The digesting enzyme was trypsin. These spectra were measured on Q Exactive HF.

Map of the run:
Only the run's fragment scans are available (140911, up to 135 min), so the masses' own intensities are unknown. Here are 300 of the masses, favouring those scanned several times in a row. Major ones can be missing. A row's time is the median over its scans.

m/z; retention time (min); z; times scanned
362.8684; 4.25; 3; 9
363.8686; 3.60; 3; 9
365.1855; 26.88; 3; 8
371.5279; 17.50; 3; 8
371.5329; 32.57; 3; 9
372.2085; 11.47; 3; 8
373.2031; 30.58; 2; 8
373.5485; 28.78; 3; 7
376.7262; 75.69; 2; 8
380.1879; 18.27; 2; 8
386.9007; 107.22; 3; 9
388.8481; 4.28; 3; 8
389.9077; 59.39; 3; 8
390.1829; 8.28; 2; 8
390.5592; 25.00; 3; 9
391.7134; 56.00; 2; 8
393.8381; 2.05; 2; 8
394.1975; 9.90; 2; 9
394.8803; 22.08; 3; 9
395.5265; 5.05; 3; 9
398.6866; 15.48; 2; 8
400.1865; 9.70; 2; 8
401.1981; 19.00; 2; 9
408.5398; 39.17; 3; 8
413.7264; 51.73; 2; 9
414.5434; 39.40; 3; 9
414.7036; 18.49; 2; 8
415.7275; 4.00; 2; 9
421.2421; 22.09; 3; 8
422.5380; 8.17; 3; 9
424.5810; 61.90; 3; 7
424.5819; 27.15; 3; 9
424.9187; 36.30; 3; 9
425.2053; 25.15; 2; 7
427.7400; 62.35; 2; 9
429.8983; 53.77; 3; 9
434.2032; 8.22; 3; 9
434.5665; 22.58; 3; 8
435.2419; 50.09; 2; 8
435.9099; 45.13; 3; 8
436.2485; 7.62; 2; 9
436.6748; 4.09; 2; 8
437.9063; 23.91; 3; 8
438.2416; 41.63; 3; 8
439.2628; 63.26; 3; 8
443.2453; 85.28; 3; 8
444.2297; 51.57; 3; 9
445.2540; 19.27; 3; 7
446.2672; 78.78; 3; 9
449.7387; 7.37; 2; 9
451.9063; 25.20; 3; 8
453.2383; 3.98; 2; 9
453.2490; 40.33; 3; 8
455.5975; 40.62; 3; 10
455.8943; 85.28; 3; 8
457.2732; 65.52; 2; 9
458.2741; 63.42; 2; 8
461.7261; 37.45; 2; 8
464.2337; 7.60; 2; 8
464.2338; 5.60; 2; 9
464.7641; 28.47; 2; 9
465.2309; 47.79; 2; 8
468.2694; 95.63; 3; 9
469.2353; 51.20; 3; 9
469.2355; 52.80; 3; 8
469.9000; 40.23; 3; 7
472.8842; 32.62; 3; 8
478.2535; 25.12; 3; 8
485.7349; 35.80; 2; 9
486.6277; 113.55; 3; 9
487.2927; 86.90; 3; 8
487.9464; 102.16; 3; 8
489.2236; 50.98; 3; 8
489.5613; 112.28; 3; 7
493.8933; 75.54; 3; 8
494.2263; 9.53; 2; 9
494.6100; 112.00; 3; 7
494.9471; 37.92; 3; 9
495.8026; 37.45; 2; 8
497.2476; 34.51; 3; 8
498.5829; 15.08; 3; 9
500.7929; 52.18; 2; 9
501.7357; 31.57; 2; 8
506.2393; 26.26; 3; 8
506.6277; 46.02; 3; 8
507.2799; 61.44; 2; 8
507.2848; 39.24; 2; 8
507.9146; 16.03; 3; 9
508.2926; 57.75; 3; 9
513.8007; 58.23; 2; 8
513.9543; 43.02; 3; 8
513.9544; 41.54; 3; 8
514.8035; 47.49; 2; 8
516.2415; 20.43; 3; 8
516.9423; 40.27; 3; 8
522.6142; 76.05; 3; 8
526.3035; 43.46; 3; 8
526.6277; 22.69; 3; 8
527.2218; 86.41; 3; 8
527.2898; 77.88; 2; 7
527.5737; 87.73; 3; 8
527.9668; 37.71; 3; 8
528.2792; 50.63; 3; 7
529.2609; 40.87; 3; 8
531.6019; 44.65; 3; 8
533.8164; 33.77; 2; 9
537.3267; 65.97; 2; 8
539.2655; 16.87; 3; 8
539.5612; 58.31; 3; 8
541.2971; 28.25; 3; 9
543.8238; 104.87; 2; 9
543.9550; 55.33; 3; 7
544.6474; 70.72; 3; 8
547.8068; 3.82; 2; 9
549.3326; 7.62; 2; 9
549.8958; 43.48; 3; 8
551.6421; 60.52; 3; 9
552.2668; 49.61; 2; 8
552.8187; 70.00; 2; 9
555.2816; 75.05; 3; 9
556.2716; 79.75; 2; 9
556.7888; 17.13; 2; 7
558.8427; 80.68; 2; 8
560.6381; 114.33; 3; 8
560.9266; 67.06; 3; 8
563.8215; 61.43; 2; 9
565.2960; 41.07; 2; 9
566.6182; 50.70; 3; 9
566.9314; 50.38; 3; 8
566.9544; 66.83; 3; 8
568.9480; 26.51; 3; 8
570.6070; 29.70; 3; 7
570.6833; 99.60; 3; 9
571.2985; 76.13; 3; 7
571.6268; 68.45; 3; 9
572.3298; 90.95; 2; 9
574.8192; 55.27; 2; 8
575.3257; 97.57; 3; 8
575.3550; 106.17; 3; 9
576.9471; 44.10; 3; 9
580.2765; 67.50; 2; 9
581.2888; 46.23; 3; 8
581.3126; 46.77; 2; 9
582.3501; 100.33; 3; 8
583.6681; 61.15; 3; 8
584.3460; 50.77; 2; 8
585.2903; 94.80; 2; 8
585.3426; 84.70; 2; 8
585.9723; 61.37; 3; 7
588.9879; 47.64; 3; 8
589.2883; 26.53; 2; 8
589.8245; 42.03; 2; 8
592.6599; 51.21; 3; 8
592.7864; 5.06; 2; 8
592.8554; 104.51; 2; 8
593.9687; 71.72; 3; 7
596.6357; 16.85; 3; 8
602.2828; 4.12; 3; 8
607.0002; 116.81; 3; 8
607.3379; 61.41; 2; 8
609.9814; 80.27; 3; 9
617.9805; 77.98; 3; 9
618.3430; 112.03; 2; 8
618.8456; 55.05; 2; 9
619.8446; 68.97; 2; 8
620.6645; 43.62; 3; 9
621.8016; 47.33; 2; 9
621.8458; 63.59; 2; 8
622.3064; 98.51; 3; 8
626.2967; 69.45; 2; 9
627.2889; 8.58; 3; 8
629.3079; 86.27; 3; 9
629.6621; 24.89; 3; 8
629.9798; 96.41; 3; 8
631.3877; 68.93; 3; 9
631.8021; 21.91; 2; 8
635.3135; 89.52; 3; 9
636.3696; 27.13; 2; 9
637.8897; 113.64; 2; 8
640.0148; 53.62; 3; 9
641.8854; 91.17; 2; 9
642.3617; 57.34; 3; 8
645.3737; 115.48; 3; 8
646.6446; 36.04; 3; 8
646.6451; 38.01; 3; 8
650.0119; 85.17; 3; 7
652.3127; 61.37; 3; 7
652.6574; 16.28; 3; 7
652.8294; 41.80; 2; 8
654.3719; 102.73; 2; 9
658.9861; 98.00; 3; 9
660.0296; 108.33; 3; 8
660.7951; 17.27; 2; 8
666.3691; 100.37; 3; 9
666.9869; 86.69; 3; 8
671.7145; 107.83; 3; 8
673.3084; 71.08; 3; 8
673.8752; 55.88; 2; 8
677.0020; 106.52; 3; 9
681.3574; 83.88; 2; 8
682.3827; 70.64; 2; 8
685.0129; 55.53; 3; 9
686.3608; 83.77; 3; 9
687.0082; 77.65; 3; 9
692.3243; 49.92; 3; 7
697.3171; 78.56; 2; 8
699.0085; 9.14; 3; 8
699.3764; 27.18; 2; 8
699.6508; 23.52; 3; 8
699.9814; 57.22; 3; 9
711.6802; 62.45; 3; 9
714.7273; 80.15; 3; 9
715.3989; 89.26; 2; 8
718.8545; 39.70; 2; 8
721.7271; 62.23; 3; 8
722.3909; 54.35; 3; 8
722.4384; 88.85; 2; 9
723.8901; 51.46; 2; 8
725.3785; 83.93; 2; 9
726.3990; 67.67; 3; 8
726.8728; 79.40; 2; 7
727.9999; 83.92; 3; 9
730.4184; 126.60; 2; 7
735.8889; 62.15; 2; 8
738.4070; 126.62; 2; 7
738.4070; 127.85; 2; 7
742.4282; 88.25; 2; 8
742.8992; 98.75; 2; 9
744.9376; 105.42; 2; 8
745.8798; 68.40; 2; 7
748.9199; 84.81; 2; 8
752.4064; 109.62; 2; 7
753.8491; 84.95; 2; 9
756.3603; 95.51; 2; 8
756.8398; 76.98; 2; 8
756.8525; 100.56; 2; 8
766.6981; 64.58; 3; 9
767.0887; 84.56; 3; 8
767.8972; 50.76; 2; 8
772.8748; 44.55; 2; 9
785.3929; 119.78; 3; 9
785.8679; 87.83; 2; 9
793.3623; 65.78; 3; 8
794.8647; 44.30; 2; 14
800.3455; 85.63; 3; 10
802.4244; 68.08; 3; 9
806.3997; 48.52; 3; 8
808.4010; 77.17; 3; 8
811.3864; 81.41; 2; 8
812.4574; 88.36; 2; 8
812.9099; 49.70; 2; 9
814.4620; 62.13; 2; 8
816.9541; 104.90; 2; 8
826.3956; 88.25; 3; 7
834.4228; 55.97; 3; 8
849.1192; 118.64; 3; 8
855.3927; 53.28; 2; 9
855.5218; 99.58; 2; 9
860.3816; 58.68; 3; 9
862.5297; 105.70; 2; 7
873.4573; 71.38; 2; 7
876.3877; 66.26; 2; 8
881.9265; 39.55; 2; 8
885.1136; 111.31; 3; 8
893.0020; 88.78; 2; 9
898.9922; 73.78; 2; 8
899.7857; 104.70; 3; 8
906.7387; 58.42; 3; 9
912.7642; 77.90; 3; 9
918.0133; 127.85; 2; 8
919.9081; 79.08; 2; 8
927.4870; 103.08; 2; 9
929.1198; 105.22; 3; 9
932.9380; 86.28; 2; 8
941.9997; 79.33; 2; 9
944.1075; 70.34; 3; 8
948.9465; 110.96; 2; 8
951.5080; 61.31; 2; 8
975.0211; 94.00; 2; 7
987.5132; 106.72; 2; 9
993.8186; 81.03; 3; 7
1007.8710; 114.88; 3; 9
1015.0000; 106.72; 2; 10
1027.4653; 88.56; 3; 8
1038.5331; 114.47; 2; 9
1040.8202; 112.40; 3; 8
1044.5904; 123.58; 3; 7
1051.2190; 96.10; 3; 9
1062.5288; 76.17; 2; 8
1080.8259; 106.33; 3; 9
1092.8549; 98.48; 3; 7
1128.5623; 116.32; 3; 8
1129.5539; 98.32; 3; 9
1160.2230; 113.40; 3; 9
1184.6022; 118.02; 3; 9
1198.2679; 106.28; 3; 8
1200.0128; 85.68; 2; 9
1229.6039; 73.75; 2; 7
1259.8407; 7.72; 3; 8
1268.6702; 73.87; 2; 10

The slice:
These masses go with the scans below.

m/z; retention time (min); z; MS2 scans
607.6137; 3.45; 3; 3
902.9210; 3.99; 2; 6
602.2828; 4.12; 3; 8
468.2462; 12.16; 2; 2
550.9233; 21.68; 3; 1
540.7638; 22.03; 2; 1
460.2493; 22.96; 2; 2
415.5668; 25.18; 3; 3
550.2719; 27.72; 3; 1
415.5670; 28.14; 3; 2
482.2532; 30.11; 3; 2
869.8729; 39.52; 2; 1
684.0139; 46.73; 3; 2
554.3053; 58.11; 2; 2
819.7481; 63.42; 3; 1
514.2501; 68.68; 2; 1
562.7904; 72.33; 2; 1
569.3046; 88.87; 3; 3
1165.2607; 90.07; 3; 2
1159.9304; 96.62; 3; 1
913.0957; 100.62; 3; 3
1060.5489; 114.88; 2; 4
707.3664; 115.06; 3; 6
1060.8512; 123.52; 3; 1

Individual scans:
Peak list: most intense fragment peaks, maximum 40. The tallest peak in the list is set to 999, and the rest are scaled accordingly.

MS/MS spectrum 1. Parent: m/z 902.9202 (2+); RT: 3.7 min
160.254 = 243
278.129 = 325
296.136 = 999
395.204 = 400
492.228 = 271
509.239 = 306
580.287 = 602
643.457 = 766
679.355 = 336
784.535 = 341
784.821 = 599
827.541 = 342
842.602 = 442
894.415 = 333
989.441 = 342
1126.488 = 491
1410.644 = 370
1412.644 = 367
Peptide call: ASHVNAVHTMHQAC[+57.0215]NK
Probability: 0.90
Fragment matches: 278.129 b3-18 | 296.136 b3 | 395.204 b4 | 492.228 y4 | 509.239 b5 | 580.287 b6 | 679.355 b7 | 894.415 precursor-17^2 | 989.441 y8 | 1126.488 y9 | 1410.644 y12

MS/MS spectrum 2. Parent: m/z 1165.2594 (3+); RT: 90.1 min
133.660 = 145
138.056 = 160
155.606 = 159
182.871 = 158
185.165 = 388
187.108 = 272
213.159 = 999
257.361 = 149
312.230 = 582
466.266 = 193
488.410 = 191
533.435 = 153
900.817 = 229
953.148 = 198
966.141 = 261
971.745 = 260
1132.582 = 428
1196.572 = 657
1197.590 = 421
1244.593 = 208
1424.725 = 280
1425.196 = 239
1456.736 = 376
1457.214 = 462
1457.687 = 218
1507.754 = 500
Peptide call: VLVVGNPANTNALIC[+57.0215]SQYAPTIPKENFSAM[+15.9949]TR via the M+1 peak
Probability: 0.55
Next best: VLVVGNPANTNALIC[+57.0215]SQYAPTIP[+15.9949]KENFSAMTR via the M+1 peak (confidence 0.05); other (confidence 0.40)
Too few site-determining ions to place the modification firmly.
Fragment matches (top candidate): 185.165 a2 | 213.159 b2 | 312.230 b3 | 1196.572 y10 | 1507.754 y13

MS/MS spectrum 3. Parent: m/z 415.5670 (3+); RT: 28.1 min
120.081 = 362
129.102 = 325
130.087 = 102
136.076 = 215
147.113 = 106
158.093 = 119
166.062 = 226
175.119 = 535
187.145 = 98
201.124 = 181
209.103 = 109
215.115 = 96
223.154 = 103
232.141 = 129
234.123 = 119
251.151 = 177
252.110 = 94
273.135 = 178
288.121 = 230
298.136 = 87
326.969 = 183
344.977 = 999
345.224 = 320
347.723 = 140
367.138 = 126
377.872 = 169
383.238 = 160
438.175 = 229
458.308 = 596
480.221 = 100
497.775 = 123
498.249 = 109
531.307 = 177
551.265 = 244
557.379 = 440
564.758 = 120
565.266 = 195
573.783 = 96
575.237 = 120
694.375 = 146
Peptide call: LHNDAHVILGR
Probability: 0.99
Fragment matches: 158.093 y1-17 | 175.119 y1 | 215.115 y2-17 | 223.154 a2 | 232.141 y2 | 251.151 b2 | 345.224 y3 | 347.723 y6^2 | 367.138 internal-HND | 377.872 y10^3 | 383.238 y7^2 | 438.175 internal-HNDA | 458.308 y4 | 480.221 b4 | 497.775 y9^2 | 551.265 b5 | 557.379 y5

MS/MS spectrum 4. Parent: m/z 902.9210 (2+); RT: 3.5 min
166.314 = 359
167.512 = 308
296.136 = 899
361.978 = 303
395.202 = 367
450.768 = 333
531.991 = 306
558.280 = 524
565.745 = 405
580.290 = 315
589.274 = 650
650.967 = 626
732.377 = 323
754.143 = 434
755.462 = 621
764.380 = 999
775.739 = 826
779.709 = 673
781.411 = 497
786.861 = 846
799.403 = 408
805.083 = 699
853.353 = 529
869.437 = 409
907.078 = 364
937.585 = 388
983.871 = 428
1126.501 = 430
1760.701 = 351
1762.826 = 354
The same precursor as scan 1 and at about the same time. Recurring here: that scan's b3, b4, b6 and y9.
Peptide call: ASHVNAVHTMHQAC[+57.0215]NK
Probability: 0.90
Fragment matches: 296.136 b3 | 395.202 b4 | 580.290 b6 | 1126.501 y9

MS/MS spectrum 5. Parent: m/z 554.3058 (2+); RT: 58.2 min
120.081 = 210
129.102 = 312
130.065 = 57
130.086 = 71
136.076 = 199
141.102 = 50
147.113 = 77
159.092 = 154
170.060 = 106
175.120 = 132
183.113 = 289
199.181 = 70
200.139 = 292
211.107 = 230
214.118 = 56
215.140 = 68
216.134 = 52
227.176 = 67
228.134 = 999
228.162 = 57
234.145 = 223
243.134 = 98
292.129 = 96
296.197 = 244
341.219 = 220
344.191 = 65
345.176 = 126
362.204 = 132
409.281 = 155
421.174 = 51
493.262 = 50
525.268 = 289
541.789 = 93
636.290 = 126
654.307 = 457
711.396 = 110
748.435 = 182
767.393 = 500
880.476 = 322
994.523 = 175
Peptide call: LNLLEYQSK
Probability: 0.99
Fragment matches: 129.102 y1-18 | 130.086 y1-17 | 136.076 immonium Y | 147.113 y1 | 199.181 internal-LL-28 | 200.139 a2 | 211.107 b2-17 | 215.140 internal-LE-28 | 216.134 y2-18 | 227.176 internal-LL | 228.134 b2 | 234.145 y2 | 243.134 internal-LE | 292.129 internal-YQ | 341.219 b3 | 344.191 y3-18 | 345.176 y3-17 | 362.204 y3 | 421.174 internal-EYQ | 525.268 y4 | 654.307 y5 | 767.393 y6 | 880.476 y7 | 994.523 y8

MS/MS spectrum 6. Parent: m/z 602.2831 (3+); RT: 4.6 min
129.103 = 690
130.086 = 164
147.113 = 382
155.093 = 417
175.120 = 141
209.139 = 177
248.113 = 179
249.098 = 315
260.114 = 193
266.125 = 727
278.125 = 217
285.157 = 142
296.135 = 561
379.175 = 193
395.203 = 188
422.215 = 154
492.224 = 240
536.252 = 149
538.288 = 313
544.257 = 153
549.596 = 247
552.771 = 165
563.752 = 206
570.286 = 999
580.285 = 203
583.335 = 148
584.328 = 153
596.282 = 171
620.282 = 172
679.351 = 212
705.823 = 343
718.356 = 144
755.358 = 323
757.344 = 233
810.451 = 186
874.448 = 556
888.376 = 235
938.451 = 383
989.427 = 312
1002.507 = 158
The same neutral mass as scan 4, at another charge. Recurring here: that scan's b3, b4 and b6.
Peptide call: ASHVNAVHTMHQAC[+57.0215]NK
Probability: 0.99
Fragment matches: 129.103 y1-18 | 130.086 y1-17 | 147.113 y1 | 278.125 b3-18 | 285.157 internal-VNA | 296.135 b3 | 379.175 y6^2 | 395.203 b4 | 422.215 internal-HVNA | 492.224 y4 | 549.596 y14^3 | 563.752 y9^2 | 580.285 b6 | 596.282 precursor-18^3 | 620.282 y5 | 679.351 b7 | 705.823 y12^2 | 755.358 y13^2 | 757.344 y6 | 888.376 y7 | 989.427 y8

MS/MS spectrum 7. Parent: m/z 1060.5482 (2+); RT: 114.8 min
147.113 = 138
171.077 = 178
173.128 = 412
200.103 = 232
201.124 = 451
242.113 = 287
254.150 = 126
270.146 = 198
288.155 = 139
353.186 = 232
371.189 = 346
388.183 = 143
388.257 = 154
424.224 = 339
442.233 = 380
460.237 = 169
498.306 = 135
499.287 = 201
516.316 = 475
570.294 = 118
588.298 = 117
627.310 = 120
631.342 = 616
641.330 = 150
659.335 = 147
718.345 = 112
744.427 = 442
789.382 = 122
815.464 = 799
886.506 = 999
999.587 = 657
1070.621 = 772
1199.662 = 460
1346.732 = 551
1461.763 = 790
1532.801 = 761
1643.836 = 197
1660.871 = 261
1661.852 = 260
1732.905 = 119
Peptide call: SLSTAQADFEALAALDQQIK
Probability: 0.99
Fragment matches: 147.113 y1 | 173.128 a2 | 200.103 internal-AQ | 201.124 b2 | 270.146 b3-18 | 288.155 b3 | 371.189 b4-18 | 388.183 internal-STAQ | 388.257 y3 | 442.233 b5-18 | 460.237 b5 | 498.306 y4-18 | 499.287 y4-17 | 516.316 y4 | 570.294 b6-18 | 588.298 b6 | 631.342 y5 | 641.330 b7-18 | 659.335 b7 | 744.427 y6 | 815.464 y7 | 886.506 y8 | 999.587 y9 | 1070.621 y10 | 1199.662 y11 | 1346.732 y12 | 1461.763 y13 | 1532.801 y14 | 1643.836 y15-17 | 1660.871 y15

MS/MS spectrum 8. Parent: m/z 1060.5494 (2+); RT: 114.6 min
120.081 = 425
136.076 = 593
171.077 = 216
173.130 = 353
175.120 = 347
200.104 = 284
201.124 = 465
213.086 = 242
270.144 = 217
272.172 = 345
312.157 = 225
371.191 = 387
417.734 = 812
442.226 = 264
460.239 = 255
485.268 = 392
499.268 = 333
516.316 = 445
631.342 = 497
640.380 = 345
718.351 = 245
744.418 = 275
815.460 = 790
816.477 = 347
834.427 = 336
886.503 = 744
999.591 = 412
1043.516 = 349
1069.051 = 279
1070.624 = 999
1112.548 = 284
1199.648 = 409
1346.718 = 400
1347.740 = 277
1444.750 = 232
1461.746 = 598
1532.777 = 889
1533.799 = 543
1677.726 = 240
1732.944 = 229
The same precursor as scan 7 and at about the same time. Shared peaks include scan 7's y7, y8, y9, y10, y11, y12, y13 and y14.
Peptide call: SLSTAQADFEALAALDQQIK
Probability: 0.99
Fragment matches: 120.081 immonium F | 173.130 a2 | 200.104 internal-AQ | 201.124 b2 | 270.144 b3-18 | 371.191 b4-18 | 442.226 b5-18 | 460.239 b5 | 516.316 y4 | 631.342 y5 | 744.418 y6 | 815.460 y7 | 886.503 y8 | 999.591 y9 | 1070.624 y10 | 1199.648 y11 | 1346.718 y12 | 1444.750 y13-17 | 1461.746 y13 | 1532.777 y14

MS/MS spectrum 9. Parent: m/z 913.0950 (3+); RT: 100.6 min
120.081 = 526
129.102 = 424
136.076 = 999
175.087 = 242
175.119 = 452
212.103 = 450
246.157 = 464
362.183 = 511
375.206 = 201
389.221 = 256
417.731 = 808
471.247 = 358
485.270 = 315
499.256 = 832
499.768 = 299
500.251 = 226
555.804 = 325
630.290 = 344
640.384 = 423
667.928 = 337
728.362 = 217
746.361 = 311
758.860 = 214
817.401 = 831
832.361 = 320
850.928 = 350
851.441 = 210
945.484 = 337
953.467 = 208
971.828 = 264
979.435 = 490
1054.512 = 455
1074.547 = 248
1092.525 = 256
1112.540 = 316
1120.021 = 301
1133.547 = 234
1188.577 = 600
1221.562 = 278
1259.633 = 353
Peptide call: Q[+0.9840]ITHM[+15.9949]MAFIEQEANEKAEEIEAR via the M+2 peak
Probability: 0.75
Next best: QITHM[+15.9949]MAFIEQEANEKAEEIEAR via the M+3 peak (confidence 0.05); QITH[+15.9949]MMAFIEQEANEKAEEIEAR via the M+3 peak (confidence 0.05)
Fragment matches (top candidate): 120.081 immonium F | 175.119 y1 | 246.157 y2 | 375.206 y3 | 471.247 y4-17 | 728.362 y6-18 | 746.361 y6 | 758.860 y13^2 | 817.401 y7 | 945.484 y8 | 953.467 y16^2 | 1054.512 y18^2 | 1074.547 y9 | 1188.577 y10 | 1259.633 y11

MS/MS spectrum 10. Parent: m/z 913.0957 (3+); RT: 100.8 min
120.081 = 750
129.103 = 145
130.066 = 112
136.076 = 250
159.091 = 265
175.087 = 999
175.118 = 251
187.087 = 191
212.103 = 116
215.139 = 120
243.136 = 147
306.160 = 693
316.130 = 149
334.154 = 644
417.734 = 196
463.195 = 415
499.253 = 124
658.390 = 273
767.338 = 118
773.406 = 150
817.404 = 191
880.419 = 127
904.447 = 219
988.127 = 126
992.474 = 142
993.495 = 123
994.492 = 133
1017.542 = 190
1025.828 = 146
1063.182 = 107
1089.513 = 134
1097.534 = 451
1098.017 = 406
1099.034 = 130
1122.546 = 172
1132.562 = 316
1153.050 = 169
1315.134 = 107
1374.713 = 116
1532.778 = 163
Peptide call: QITHM[+15.9949]MAFIEQEAN[+0.9840]EKAEEIEAR via the M+2 peak
Probability: 0.40
Next best: QITHM[+15.9949]MAFIEQ[+0.9840]EANEKAEEIEAR via the M+2 peak (confidence 0.15); other (confidence 0.45)
Fragment matches (top candidate): 120.081 immonium F | 175.118 y1 | 817.404 y7 | 880.419 y15^2 | 1089.513 b9

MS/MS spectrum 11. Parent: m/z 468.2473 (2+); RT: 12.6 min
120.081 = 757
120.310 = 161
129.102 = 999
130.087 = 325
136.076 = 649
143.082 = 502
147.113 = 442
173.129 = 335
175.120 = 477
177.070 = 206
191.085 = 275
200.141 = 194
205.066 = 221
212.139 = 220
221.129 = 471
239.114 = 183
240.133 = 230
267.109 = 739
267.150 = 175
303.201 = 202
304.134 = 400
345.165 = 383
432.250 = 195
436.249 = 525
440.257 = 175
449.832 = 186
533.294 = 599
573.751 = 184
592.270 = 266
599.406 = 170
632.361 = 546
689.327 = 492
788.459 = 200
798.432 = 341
Peptide call: M[+15.9949]GVVTEGVK
Probability: 0.99
Fragment matches: 129.102 y1-18 | 130.087 y1-17 | 147.113 y1 | 177.070 a2 | 205.066 b2 | 240.133 b3-64 | 267.150 y5^2 | 303.201 y3 | 304.134 b3 | 432.250 y4 | 436.249 precursor-64^2 | 533.294 y5 | 632.361 y6 | 788.459 y8

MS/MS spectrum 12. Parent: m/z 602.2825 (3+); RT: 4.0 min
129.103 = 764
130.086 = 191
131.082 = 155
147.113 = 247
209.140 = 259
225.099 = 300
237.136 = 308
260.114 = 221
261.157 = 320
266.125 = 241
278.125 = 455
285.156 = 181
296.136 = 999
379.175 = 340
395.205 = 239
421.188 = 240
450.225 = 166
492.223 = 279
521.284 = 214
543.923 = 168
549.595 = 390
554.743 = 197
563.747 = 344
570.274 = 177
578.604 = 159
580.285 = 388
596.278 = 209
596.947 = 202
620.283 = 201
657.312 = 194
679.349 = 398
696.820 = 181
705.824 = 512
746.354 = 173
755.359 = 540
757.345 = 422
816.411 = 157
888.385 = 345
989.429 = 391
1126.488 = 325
Same neutral mass as scan 1, at another charge and at about the same time. Recurring here: scan 1's b3, b4, b6, b7, y4, y8 and y9.
Peptide call: ASHVNAVHTMHQAC[+57.0215]NK
Probability: 0.99
Fragment matches: 129.103 y1-18 | 130.086 y1-17 | 131.082 y2^2 | 147.113 y1 | 209.140 internal-HV-28 | 225.099 internal-SH | 237.136 internal-HV | 261.157 y2 | 266.125 internal-HQ | 278.125 b3-18 | 285.156 internal-VNA | 296.136 b3 | 379.175 y6^2 | 395.205 b4 | 421.188 y3 | 450.225 b9-18^2 | 492.223 y4 | 549.595 y14^3 | 554.743 y9-18^2 | 563.747 y9^2 | 578.604 y15^3 | 580.285 b6 | 596.278 precursor-18^3 | 620.283 y5 | 657.312 b12^2 | 679.349 b7 | 696.820 y12-18^2 | 705.824 y12^2 | 746.354 y13-18^2 | 755.359 y13^2 | 757.345 y6 | 816.411 b8 | 888.385 y7 | 989.429 y8 | 1126.488 y9

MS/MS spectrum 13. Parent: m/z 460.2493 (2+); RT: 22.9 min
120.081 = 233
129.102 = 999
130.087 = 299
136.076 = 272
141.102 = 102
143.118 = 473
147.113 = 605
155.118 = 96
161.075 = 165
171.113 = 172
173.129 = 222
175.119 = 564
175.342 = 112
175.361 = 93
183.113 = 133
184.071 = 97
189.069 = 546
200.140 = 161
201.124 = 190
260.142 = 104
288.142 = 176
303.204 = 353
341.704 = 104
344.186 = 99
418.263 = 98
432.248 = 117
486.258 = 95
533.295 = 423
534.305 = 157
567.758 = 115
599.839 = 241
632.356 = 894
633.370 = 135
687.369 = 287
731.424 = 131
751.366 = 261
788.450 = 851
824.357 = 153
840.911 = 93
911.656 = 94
Against scan 11, the neutral mass is about 16.00 Da lighter. Shared peaks include that scan's y1, y3, y4, y5, y6 and y8. Moved by the same mass: scan 11's b2 to 189.069, b3 to 288.142.
Peptide call: MGVVTEGVK
Probability: 0.99
Fragment matches: 129.102 y1-18 | 130.087 y1-17 | 147.113 y1 | 161.075 a2 | 173.129 internal-VT-28 | 183.113 internal-VT-18 | 189.069 b2 | 201.124 internal-VT | 260.142 a3 | 288.142 b3 | 303.204 y3 | 432.248 y4 | 533.295 y5 | 632.356 y6 | 731.424 y7 | 788.450 y8

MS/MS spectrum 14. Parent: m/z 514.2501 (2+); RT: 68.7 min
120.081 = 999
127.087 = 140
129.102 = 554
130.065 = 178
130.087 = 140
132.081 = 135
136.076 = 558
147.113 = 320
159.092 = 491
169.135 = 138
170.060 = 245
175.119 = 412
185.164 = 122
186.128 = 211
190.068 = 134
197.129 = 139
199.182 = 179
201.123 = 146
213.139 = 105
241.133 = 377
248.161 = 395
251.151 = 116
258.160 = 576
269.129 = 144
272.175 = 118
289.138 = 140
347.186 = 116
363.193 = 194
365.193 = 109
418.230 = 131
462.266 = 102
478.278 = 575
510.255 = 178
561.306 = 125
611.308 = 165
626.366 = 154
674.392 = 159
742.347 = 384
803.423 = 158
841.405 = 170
Peptide call: WVMTFDTK
Probability: 0.99
Fragment matches: 120.081 immonium F | 129.102 y1-18 | 130.087 y1-17 | 147.113 y1 | 159.092 immonium W | 248.161 y2 | 258.160 a2 | 363.193 y3 | 510.255 y4 | 611.308 y5 | 742.347 y6 | 841.405 y7

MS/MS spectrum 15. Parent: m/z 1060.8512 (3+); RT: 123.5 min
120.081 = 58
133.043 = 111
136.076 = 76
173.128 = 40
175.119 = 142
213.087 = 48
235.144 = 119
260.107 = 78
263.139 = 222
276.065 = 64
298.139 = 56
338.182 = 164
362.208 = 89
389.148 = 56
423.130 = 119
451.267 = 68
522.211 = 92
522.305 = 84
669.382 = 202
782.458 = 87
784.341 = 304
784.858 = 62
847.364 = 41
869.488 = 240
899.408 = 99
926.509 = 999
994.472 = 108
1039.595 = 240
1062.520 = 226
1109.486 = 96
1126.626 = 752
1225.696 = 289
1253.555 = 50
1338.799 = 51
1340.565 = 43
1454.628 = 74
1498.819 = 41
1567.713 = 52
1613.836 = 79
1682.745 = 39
Peptide call: not identified

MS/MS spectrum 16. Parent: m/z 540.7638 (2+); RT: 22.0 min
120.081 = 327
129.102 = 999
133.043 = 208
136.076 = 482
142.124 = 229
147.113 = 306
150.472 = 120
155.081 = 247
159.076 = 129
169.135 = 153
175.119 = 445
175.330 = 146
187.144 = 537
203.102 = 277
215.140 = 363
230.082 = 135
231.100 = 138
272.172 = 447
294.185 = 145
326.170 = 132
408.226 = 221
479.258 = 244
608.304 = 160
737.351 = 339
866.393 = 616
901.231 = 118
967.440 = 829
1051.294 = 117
Peptide call: ITEEEANFK
Probability: 0.99
Fragment matches: 120.081 immonium F | 129.102 y1-18 | 147.113 y1 | 187.144 a2 | 203.102 internal-TE-28 | 215.140 b2 | 231.100 internal-TE | 294.185 y2 | 326.170 b3-18 | 408.226 y3 | 479.258 y4 | 608.304 y5 | 737.351 y6 | 866.393 y7 | 967.440 y8

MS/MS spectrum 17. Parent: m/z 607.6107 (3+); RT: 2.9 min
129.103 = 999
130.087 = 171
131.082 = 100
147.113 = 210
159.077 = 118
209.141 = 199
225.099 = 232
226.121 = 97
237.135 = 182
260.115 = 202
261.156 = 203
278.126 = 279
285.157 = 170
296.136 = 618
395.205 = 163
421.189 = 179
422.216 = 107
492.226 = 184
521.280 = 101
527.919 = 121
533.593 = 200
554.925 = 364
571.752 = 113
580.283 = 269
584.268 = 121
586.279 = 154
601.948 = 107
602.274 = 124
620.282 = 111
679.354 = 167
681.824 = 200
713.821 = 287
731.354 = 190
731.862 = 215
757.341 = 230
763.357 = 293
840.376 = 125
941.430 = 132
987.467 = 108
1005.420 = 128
Against scan 6, this peptide measures about 15.98 Da heavier. Shared peaks include scan 6's b3, b4, b6, b7, y1, y4, y5 and y6. Shifted by that mass, divided by the ion's charge: that scan's y8 to 1005.420, y9^2 to 571.752, y12^2 to 713.821, y13^2 to 763.357, y14^3 to 554.925.
Peptide call: ASHVNAVHTM[+15.9949]HQAC[+57.0215]NK
Probability: 0.90
Fragment matches: 129.103 y1-18 | 130.087 y1-17 | 131.082 y2^2 | 147.113 y1 | 159.077 b2 | 209.141 internal-HV-28 | 225.099 internal-SH | 237.135 internal-HV | 261.156 y2 | 278.126 b3-18 | 285.157 internal-VNA | 296.136 b3 | 395.205 b4 | 421.189 y3 | 422.216 internal-HVNA | 492.226 y4 | 554.925 y14^3 | 571.752 y9^2 | 580.283 b6 | 586.279 precursor-64^3 | 601.948 precursor-17^3 | 620.282 y5 | 679.354 b7 | 681.824 y12-64^2 | 713.821 y12^2 | 731.354 y13-64^2 | 731.862 y13-64^2 M+1 | 757.341 y6 | 763.357 y13^2 | 840.376 y7-64 | 941.430 y8-64 | 1005.420 y8

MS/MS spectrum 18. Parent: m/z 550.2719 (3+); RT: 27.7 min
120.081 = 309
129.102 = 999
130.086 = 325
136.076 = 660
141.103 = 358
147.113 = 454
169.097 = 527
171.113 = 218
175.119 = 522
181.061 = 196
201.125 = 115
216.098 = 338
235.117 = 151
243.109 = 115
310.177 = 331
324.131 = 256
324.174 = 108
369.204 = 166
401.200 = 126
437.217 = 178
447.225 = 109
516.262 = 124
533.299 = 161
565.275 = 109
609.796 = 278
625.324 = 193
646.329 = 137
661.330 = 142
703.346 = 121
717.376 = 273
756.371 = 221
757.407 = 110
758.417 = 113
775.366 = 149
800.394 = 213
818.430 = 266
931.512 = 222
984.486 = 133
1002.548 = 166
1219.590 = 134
Peptide call: SQSKPHDIMSEVYK
Probability: 0.98
Fragment matches: 129.102 y1-18 | 130.086 y1-17 | 136.076 immonium Y | 147.113 y1 | 216.098 b2 | 310.177 y2 | 447.225 b8^2 | 609.796 y10^2 | 625.324 y5 | 756.371 y6 | 984.486 y8

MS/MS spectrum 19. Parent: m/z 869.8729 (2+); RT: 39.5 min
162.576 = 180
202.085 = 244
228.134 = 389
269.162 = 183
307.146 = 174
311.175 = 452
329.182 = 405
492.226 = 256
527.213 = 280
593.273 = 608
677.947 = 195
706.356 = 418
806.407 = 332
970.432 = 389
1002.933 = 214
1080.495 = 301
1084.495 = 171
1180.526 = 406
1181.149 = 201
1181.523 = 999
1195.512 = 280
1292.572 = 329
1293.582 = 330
Peptide call: GGSLDNDC[+57.0215]DVITGQC[+57.0215]K
Probability: 0.90
Fragment matches: 202.085 b3 | 307.146 y2 | 492.226 y4 | 527.213 b6-17 | 593.273 y5 | 706.356 y6 | 1080.495 y9 | 1195.512 y10

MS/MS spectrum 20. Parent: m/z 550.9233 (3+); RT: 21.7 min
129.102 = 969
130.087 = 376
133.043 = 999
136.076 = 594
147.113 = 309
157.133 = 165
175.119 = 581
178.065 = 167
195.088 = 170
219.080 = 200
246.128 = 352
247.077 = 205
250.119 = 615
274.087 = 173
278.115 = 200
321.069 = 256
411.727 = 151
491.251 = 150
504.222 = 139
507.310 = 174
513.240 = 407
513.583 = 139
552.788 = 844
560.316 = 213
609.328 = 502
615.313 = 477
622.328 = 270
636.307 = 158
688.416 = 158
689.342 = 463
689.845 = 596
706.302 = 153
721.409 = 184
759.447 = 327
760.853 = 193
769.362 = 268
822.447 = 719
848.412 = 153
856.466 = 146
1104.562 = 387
Peptide call: [+42.0106]-AC[+57.0215]C[+57.0215]LSEEAKEQKR
Probability: 0.99
Fragment matches: 133.043 immonium C(cam) | 175.119 y1 | 274.087 b2 | 513.240 y12^3 | 552.788 y9^2 | 560.316 y4 | 609.328 y10^2 | 688.416 y5 | 689.342 y11^2 | 689.845 y11^2 M+1 | 759.447 y6 | 760.853 y12-17^2 | 769.362 y12^2 | 1104.562 y9

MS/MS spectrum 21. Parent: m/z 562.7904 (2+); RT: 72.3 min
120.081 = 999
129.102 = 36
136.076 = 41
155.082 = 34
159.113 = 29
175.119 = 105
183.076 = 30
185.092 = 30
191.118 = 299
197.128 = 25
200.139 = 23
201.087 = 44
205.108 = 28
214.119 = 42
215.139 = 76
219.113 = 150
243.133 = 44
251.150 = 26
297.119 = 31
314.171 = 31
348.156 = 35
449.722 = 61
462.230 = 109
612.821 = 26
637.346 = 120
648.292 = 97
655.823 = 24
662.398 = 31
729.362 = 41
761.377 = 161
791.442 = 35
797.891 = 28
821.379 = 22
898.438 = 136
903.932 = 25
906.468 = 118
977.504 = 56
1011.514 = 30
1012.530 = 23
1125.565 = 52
Peptide call: FADENFILR
Probability: 0.99
Fragment matches: 120.081 immonium F | 175.119 y1 | 191.118 a2 | 219.113 b2 | 662.398 y5 | 791.442 y6 | 906.468 y7 | 977.504 y8

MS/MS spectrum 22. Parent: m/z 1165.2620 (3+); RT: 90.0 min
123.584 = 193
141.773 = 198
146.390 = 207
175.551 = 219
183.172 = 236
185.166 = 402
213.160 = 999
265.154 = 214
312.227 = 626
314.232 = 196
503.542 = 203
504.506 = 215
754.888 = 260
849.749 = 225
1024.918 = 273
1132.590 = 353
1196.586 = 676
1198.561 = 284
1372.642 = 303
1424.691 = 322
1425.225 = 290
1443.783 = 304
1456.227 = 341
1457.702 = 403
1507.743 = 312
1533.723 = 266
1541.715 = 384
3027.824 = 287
Peptide call: VLVVGNPANTNALIC[+57.0215]SQYAPTIPKENFSAM[+15.9949]TR via the M+1 peak
Probability: 0.55
Next best: VLVVGNPANTNALIC[+57.0215]SQYAPTIP[+15.9949]KENFSAMTR via the M+1 peak (confidence 0.05); other (confidence 0.40)
Too few site-determining ions to place the modification firmly.
Fragment matches (top candidate): 185.166 a2 | 213.160 b2 | 312.227 b3 | 1132.590 b12-18 | 1196.586 y10 | 1456.227 y26^2 | 1507.743 y13 | 1541.715 y28^2

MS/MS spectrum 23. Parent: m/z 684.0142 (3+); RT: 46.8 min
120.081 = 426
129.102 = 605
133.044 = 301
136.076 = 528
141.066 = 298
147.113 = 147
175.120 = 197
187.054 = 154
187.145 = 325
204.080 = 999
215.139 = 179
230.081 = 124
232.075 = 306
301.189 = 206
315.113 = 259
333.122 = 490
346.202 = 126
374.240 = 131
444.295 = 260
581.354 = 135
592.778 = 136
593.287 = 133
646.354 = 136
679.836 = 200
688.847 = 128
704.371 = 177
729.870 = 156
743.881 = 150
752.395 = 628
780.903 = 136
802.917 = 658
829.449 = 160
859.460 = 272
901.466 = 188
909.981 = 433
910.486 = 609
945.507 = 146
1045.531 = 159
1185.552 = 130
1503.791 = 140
Peptide call: C[+57.0215]ATITPDEKRVEEFNLK
Probability: 0.99
Fragment matches: 120.081 immonium F | 129.102 y1-18 | 133.044 a1 | 147.113 y1 | 187.145 internal-TI-28 | 204.080 a2 | 215.139 internal-TI | 232.075 b2 | 315.113 b3-18 | 333.122 b3 | 374.240 y3 | 646.354 y10^2 | 743.881 y12-17^2 | 752.395 y12^2 | 802.917 y13^2 | 859.460 y14^2 | 901.466 y15-17^2 | 909.981 y15^2 | 910.486 y15^2 M+1 | 945.507 y16^2 | 1503.791 y12

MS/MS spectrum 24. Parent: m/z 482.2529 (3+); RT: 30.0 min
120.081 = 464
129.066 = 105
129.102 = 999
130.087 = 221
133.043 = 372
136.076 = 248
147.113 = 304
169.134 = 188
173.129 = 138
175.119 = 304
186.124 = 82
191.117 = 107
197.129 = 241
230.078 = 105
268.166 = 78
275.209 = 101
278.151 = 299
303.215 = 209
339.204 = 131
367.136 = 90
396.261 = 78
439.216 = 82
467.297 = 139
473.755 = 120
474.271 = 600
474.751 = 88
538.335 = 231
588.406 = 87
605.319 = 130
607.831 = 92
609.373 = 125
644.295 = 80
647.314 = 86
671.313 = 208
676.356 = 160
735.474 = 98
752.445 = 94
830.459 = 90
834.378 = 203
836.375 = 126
Peptide call: AAKPVAAC[+57.0215]AMPVMK
Probability: 0.99
Fragment matches: 129.102 y1-18 | 130.087 y1-17 | 133.043 immonium C(cam) | 147.113 y1 | 268.166 internal-PVA | 278.151 y2 | 339.204 internal-PVAA | 396.261 internal-AKPV | 467.297 b5 | 474.271 y4 | 538.335 b6 | 605.319 y5 | 609.373 b7 | 676.356 y6 | 836.375 y7

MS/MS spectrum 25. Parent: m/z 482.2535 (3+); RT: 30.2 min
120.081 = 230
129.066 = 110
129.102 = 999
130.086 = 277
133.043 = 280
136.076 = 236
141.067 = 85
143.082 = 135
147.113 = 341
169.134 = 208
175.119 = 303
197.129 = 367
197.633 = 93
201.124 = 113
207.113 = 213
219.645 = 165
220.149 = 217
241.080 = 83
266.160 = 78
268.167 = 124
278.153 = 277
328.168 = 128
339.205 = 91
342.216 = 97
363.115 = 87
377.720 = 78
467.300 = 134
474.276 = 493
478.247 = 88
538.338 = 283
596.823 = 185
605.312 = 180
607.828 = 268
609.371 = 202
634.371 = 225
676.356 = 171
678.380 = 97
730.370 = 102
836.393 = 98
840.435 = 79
The same precursor as scan 24 and at about the same time. Shared peaks include scan 24's b6, b7, y1, y2, y4, y5, y6 and y7.
Peptide call: AAKPVAAC[+57.0215]AMPVMK
Probability: 0.99
Fragment matches: 129.102 y1-18 | 130.086 y1-17 | 133.043 immonium C(cam) | 143.082 b2 | 147.113 y1 | 268.167 internal-PVA | 278.153 y2 | 328.168 internal-MPV | 339.205 internal-PVAA | 363.115 internal-C[+57.0215]AM | 467.300 b5 | 474.276 y4 | 538.338 b6 | 605.312 y5 | 609.371 b7 | 676.356 y6 | 836.393 y7 | 840.435 b9

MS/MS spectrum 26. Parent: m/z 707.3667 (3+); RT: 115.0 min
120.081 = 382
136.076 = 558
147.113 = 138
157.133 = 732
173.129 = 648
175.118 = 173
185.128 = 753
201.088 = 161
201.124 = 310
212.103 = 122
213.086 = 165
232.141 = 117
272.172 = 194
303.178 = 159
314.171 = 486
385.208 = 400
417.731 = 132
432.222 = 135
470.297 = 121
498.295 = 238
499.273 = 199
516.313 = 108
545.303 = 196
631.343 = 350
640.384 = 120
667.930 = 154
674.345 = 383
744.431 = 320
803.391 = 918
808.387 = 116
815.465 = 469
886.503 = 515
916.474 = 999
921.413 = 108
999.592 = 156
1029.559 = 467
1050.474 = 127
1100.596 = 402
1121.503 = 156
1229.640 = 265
Same neutral mass as scan 7, in a different charge state and at about the same time. Shared peaks include scan 7's b2, y1, y4, y5, y6, y7, y8 and y9.
Peptide call: SLSTAQADFEALAALDQQIK
Probability: 0.90
Fragment matches: 120.081 immonium F | 147.113 y1 | 173.129 a2 | 201.124 b2 | 314.171 internal-EAL | 385.208 internal-EALA | 516.313 y4 | 631.343 y5 | 744.431 y6 | 815.465 y7 | 886.503 y8 | 999.592 y9 | 1050.474 b10 | 1121.503 b11

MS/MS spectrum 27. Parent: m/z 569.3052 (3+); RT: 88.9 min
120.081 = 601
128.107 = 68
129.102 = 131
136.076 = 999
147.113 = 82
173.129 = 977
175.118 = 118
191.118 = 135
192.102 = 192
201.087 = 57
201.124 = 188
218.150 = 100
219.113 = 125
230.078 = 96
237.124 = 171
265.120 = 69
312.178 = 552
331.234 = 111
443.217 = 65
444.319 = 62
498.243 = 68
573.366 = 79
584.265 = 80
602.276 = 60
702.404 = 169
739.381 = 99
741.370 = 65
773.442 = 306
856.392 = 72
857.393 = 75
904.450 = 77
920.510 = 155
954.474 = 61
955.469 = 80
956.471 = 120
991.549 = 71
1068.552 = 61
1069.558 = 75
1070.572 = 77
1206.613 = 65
Peptide call: EKNETIAFAEEILAK
Probability: 0.99
Fragment matches: 120.081 immonium F | 129.102 y1-18 | 147.113 y1 | 201.124 y2-17 | 218.150 y2 | 331.234 y3 | 443.217 internal-AEEI | 444.319 y4 | 573.366 y5 | 584.265 b5-18 | 602.276 b5 | 702.404 y6 | 773.442 y7 | 920.510 y8 | 991.549 y9

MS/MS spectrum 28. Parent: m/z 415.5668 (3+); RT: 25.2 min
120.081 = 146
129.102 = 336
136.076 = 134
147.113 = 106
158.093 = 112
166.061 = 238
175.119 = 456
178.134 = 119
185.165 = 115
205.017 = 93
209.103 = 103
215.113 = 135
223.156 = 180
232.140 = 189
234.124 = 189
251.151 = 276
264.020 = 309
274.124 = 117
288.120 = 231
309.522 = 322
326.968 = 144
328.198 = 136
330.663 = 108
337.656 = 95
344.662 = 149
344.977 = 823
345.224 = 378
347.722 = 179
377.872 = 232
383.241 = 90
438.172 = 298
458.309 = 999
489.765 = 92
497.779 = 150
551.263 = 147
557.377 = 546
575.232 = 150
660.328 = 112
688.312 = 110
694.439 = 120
The same precursor as scan 3, but 3 min earlier. Recurring here: that scan's y2, y3, y4, y5, y6^2, y7^2, y9^2 and y10^3.
Peptide call: LHNDAHVILGR
Probability: 0.99
Fragment matches: 158.093 y1-17 | 175.119 y1 | 209.103 internal-AH | 215.113 y2-17 | 223.156 a2 | 232.140 y2 | 251.151 b2 | 328.198 y3-17 | 344.662 b6^2 | 345.224 y3 | 347.722 y6^2 | 377.872 y10^3 | 383.241 y7^2 | 438.172 internal-HNDA | 458.309 y4 | 497.779 y9^2 | 551.263 b5 | 557.377 y5 | 688.312 b6 | 694.439 y6

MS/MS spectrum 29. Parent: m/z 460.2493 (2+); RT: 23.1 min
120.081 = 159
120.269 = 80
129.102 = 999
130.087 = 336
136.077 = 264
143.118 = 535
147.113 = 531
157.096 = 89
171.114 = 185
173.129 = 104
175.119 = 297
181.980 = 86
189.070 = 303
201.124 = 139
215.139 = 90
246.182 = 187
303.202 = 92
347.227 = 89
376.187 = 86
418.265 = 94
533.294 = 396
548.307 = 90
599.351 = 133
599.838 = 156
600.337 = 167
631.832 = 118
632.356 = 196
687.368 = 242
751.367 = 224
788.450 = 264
Same precursor as scan 13 and at about the same time. Shared peaks include scan 13's b2, y1, y3, y5, y6 and y8.
Peptide call: MGVVTEGVK
Probability: 0.99
Fragment matches: 129.102 y1-18 | 130.087 y1-17 | 147.113 y1 | 189.070 b2 | 246.182 y2 | 303.202 y3 | 533.294 y5 | 632.356 y6 | 788.450 y8

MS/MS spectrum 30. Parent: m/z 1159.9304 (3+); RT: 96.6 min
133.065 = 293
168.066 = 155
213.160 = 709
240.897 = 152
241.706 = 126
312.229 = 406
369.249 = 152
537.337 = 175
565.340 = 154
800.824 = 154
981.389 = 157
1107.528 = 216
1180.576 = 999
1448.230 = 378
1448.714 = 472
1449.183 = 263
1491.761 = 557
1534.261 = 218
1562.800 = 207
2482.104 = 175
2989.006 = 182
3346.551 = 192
Peptide call: VLVVGNPANTNALIC[+57.0215]SQYAPTIPKENFSAMTR via the M+1 peak
Probability: 0.60
Next best: other (confidence 0.40)
Fragment matches: 213.160 b2 | 312.229 b3 | 369.249 internal-LVVG | 537.337 internal-PTIPK | 565.340 b6-17 | 1107.528 y19^2 | 1180.576 y10 | 1491.761 y13 | 1562.800 y14

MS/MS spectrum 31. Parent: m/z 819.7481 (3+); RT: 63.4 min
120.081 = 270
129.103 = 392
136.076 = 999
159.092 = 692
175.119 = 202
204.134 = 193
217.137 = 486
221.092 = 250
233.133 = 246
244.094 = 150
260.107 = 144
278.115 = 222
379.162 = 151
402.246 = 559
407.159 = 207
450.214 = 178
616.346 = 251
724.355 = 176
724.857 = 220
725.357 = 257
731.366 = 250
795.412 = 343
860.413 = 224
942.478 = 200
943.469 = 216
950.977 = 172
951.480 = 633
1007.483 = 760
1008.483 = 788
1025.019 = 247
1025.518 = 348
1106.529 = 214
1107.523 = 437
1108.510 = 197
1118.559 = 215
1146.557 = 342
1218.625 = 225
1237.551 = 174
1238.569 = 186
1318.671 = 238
Peptide call: WN[+0.9840]TEALVSHVSTGGGASLELLEGK via the M+1 peak
Probability: 0.50
Next best: EENPPEHQRLIFGGKHLENGR (confidence 0.05); other (confidence 0.45)
Fragment matches (top candidate): 129.103 y1-18 | 159.092 immonium W | 204.134 y2 | 1118.559 b22-17^2 | 1146.557 b23-18^2 | 1318.671 y14

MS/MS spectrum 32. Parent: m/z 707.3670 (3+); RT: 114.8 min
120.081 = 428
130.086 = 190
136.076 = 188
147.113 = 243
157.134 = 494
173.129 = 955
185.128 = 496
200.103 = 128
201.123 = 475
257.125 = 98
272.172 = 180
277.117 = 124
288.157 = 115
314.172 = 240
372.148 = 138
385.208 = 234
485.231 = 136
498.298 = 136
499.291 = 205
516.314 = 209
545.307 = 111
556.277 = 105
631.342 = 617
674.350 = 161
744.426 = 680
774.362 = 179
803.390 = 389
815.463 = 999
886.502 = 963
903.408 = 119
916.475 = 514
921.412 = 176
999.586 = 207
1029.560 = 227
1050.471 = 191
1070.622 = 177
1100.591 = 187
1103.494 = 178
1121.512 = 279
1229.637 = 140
Same precursor as scan 26 and at about the same time. Recurring here: scan 26's b11, y1, y4, y5, y6, y7, y8 and y9.
Peptide call: SLSTAQADFEALAALDQQIK
Probability: 0.99
Fragment matches: 120.081 immonium F | 130.086 y1-17 | 147.113 y1 | 157.134 internal-AL-28 | 173.129 a2 | 185.128 internal-AL | 200.103 internal-AQ | 201.123 b2 | 257.125 internal-QQ | 277.117 internal-FE | 288.157 b3 | 314.172 internal-EAL | 385.208 internal-EALA | 499.291 y4-17 | 516.314 y4 | 631.342 y5 | 744.426 y6 | 774.362 b8 | 815.463 y7 | 886.502 y8 | 999.586 y9 | 1050.471 b10 | 1070.622 y10 | 1103.494 b11-18 | 1121.512 b11

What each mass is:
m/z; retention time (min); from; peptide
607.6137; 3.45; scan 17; ASHVNAVHTM[+15.9949]HQAC[+57.0215]NK
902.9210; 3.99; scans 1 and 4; ASHVNAVHTMHQAC[+57.0215]NK
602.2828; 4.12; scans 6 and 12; ASHVNAVHTMHQAC[+57.0215]NK
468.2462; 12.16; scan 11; M[+15.9949]GVVTEGVK
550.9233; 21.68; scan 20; [+42.0106]-AC[+57.0215]C[+57.0215]LSEEAKEQKR
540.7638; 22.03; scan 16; ITEEEANFK
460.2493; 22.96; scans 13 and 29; MGVVTEGVK
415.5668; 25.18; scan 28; LHNDAHVILGR
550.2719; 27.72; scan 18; SQSKPHDIMSEVYK
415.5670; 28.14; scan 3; LHNDAHVILGR
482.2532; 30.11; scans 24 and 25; AAKPVAAC[+57.0215]AMPVMK
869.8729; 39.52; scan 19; GGSLDNDC[+57.0215]DVITGQC[+57.0215]K
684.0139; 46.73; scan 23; C[+57.0215]ATITPDEKRVEEFNLK
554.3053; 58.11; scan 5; LNLLEYQSK
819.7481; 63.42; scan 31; WN[+0.9840]TEALVSHVSTGGGASLELLEGK via the M+1 peak (only a guess)
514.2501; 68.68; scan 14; WVMTFDTK
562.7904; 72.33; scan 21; FADENFILR
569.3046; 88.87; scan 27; EKNETIAFAEEILAK
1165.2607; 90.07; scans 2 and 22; VLVVGNPANTNALIC[+57.0215]SQYAPTIPKENFSAM[+15.9949]TR via the M+1 peak (uncertain)
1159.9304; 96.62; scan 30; VLVVGNPANTNALIC[+57.0215]SQYAPTIPKENFSAMTR via the M+1 peak (uncertain)
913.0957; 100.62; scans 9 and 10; Q[+0.9840]ITHM[+15.9949]MAFIEQEANEKAEEIEAR via the M+2 peak (modification uncertain)
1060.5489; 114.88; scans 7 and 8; SLSTAQADFEALAALDQQIK
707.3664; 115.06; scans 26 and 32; SLSTAQADFEALAALDQQIK
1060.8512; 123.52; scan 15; unassigned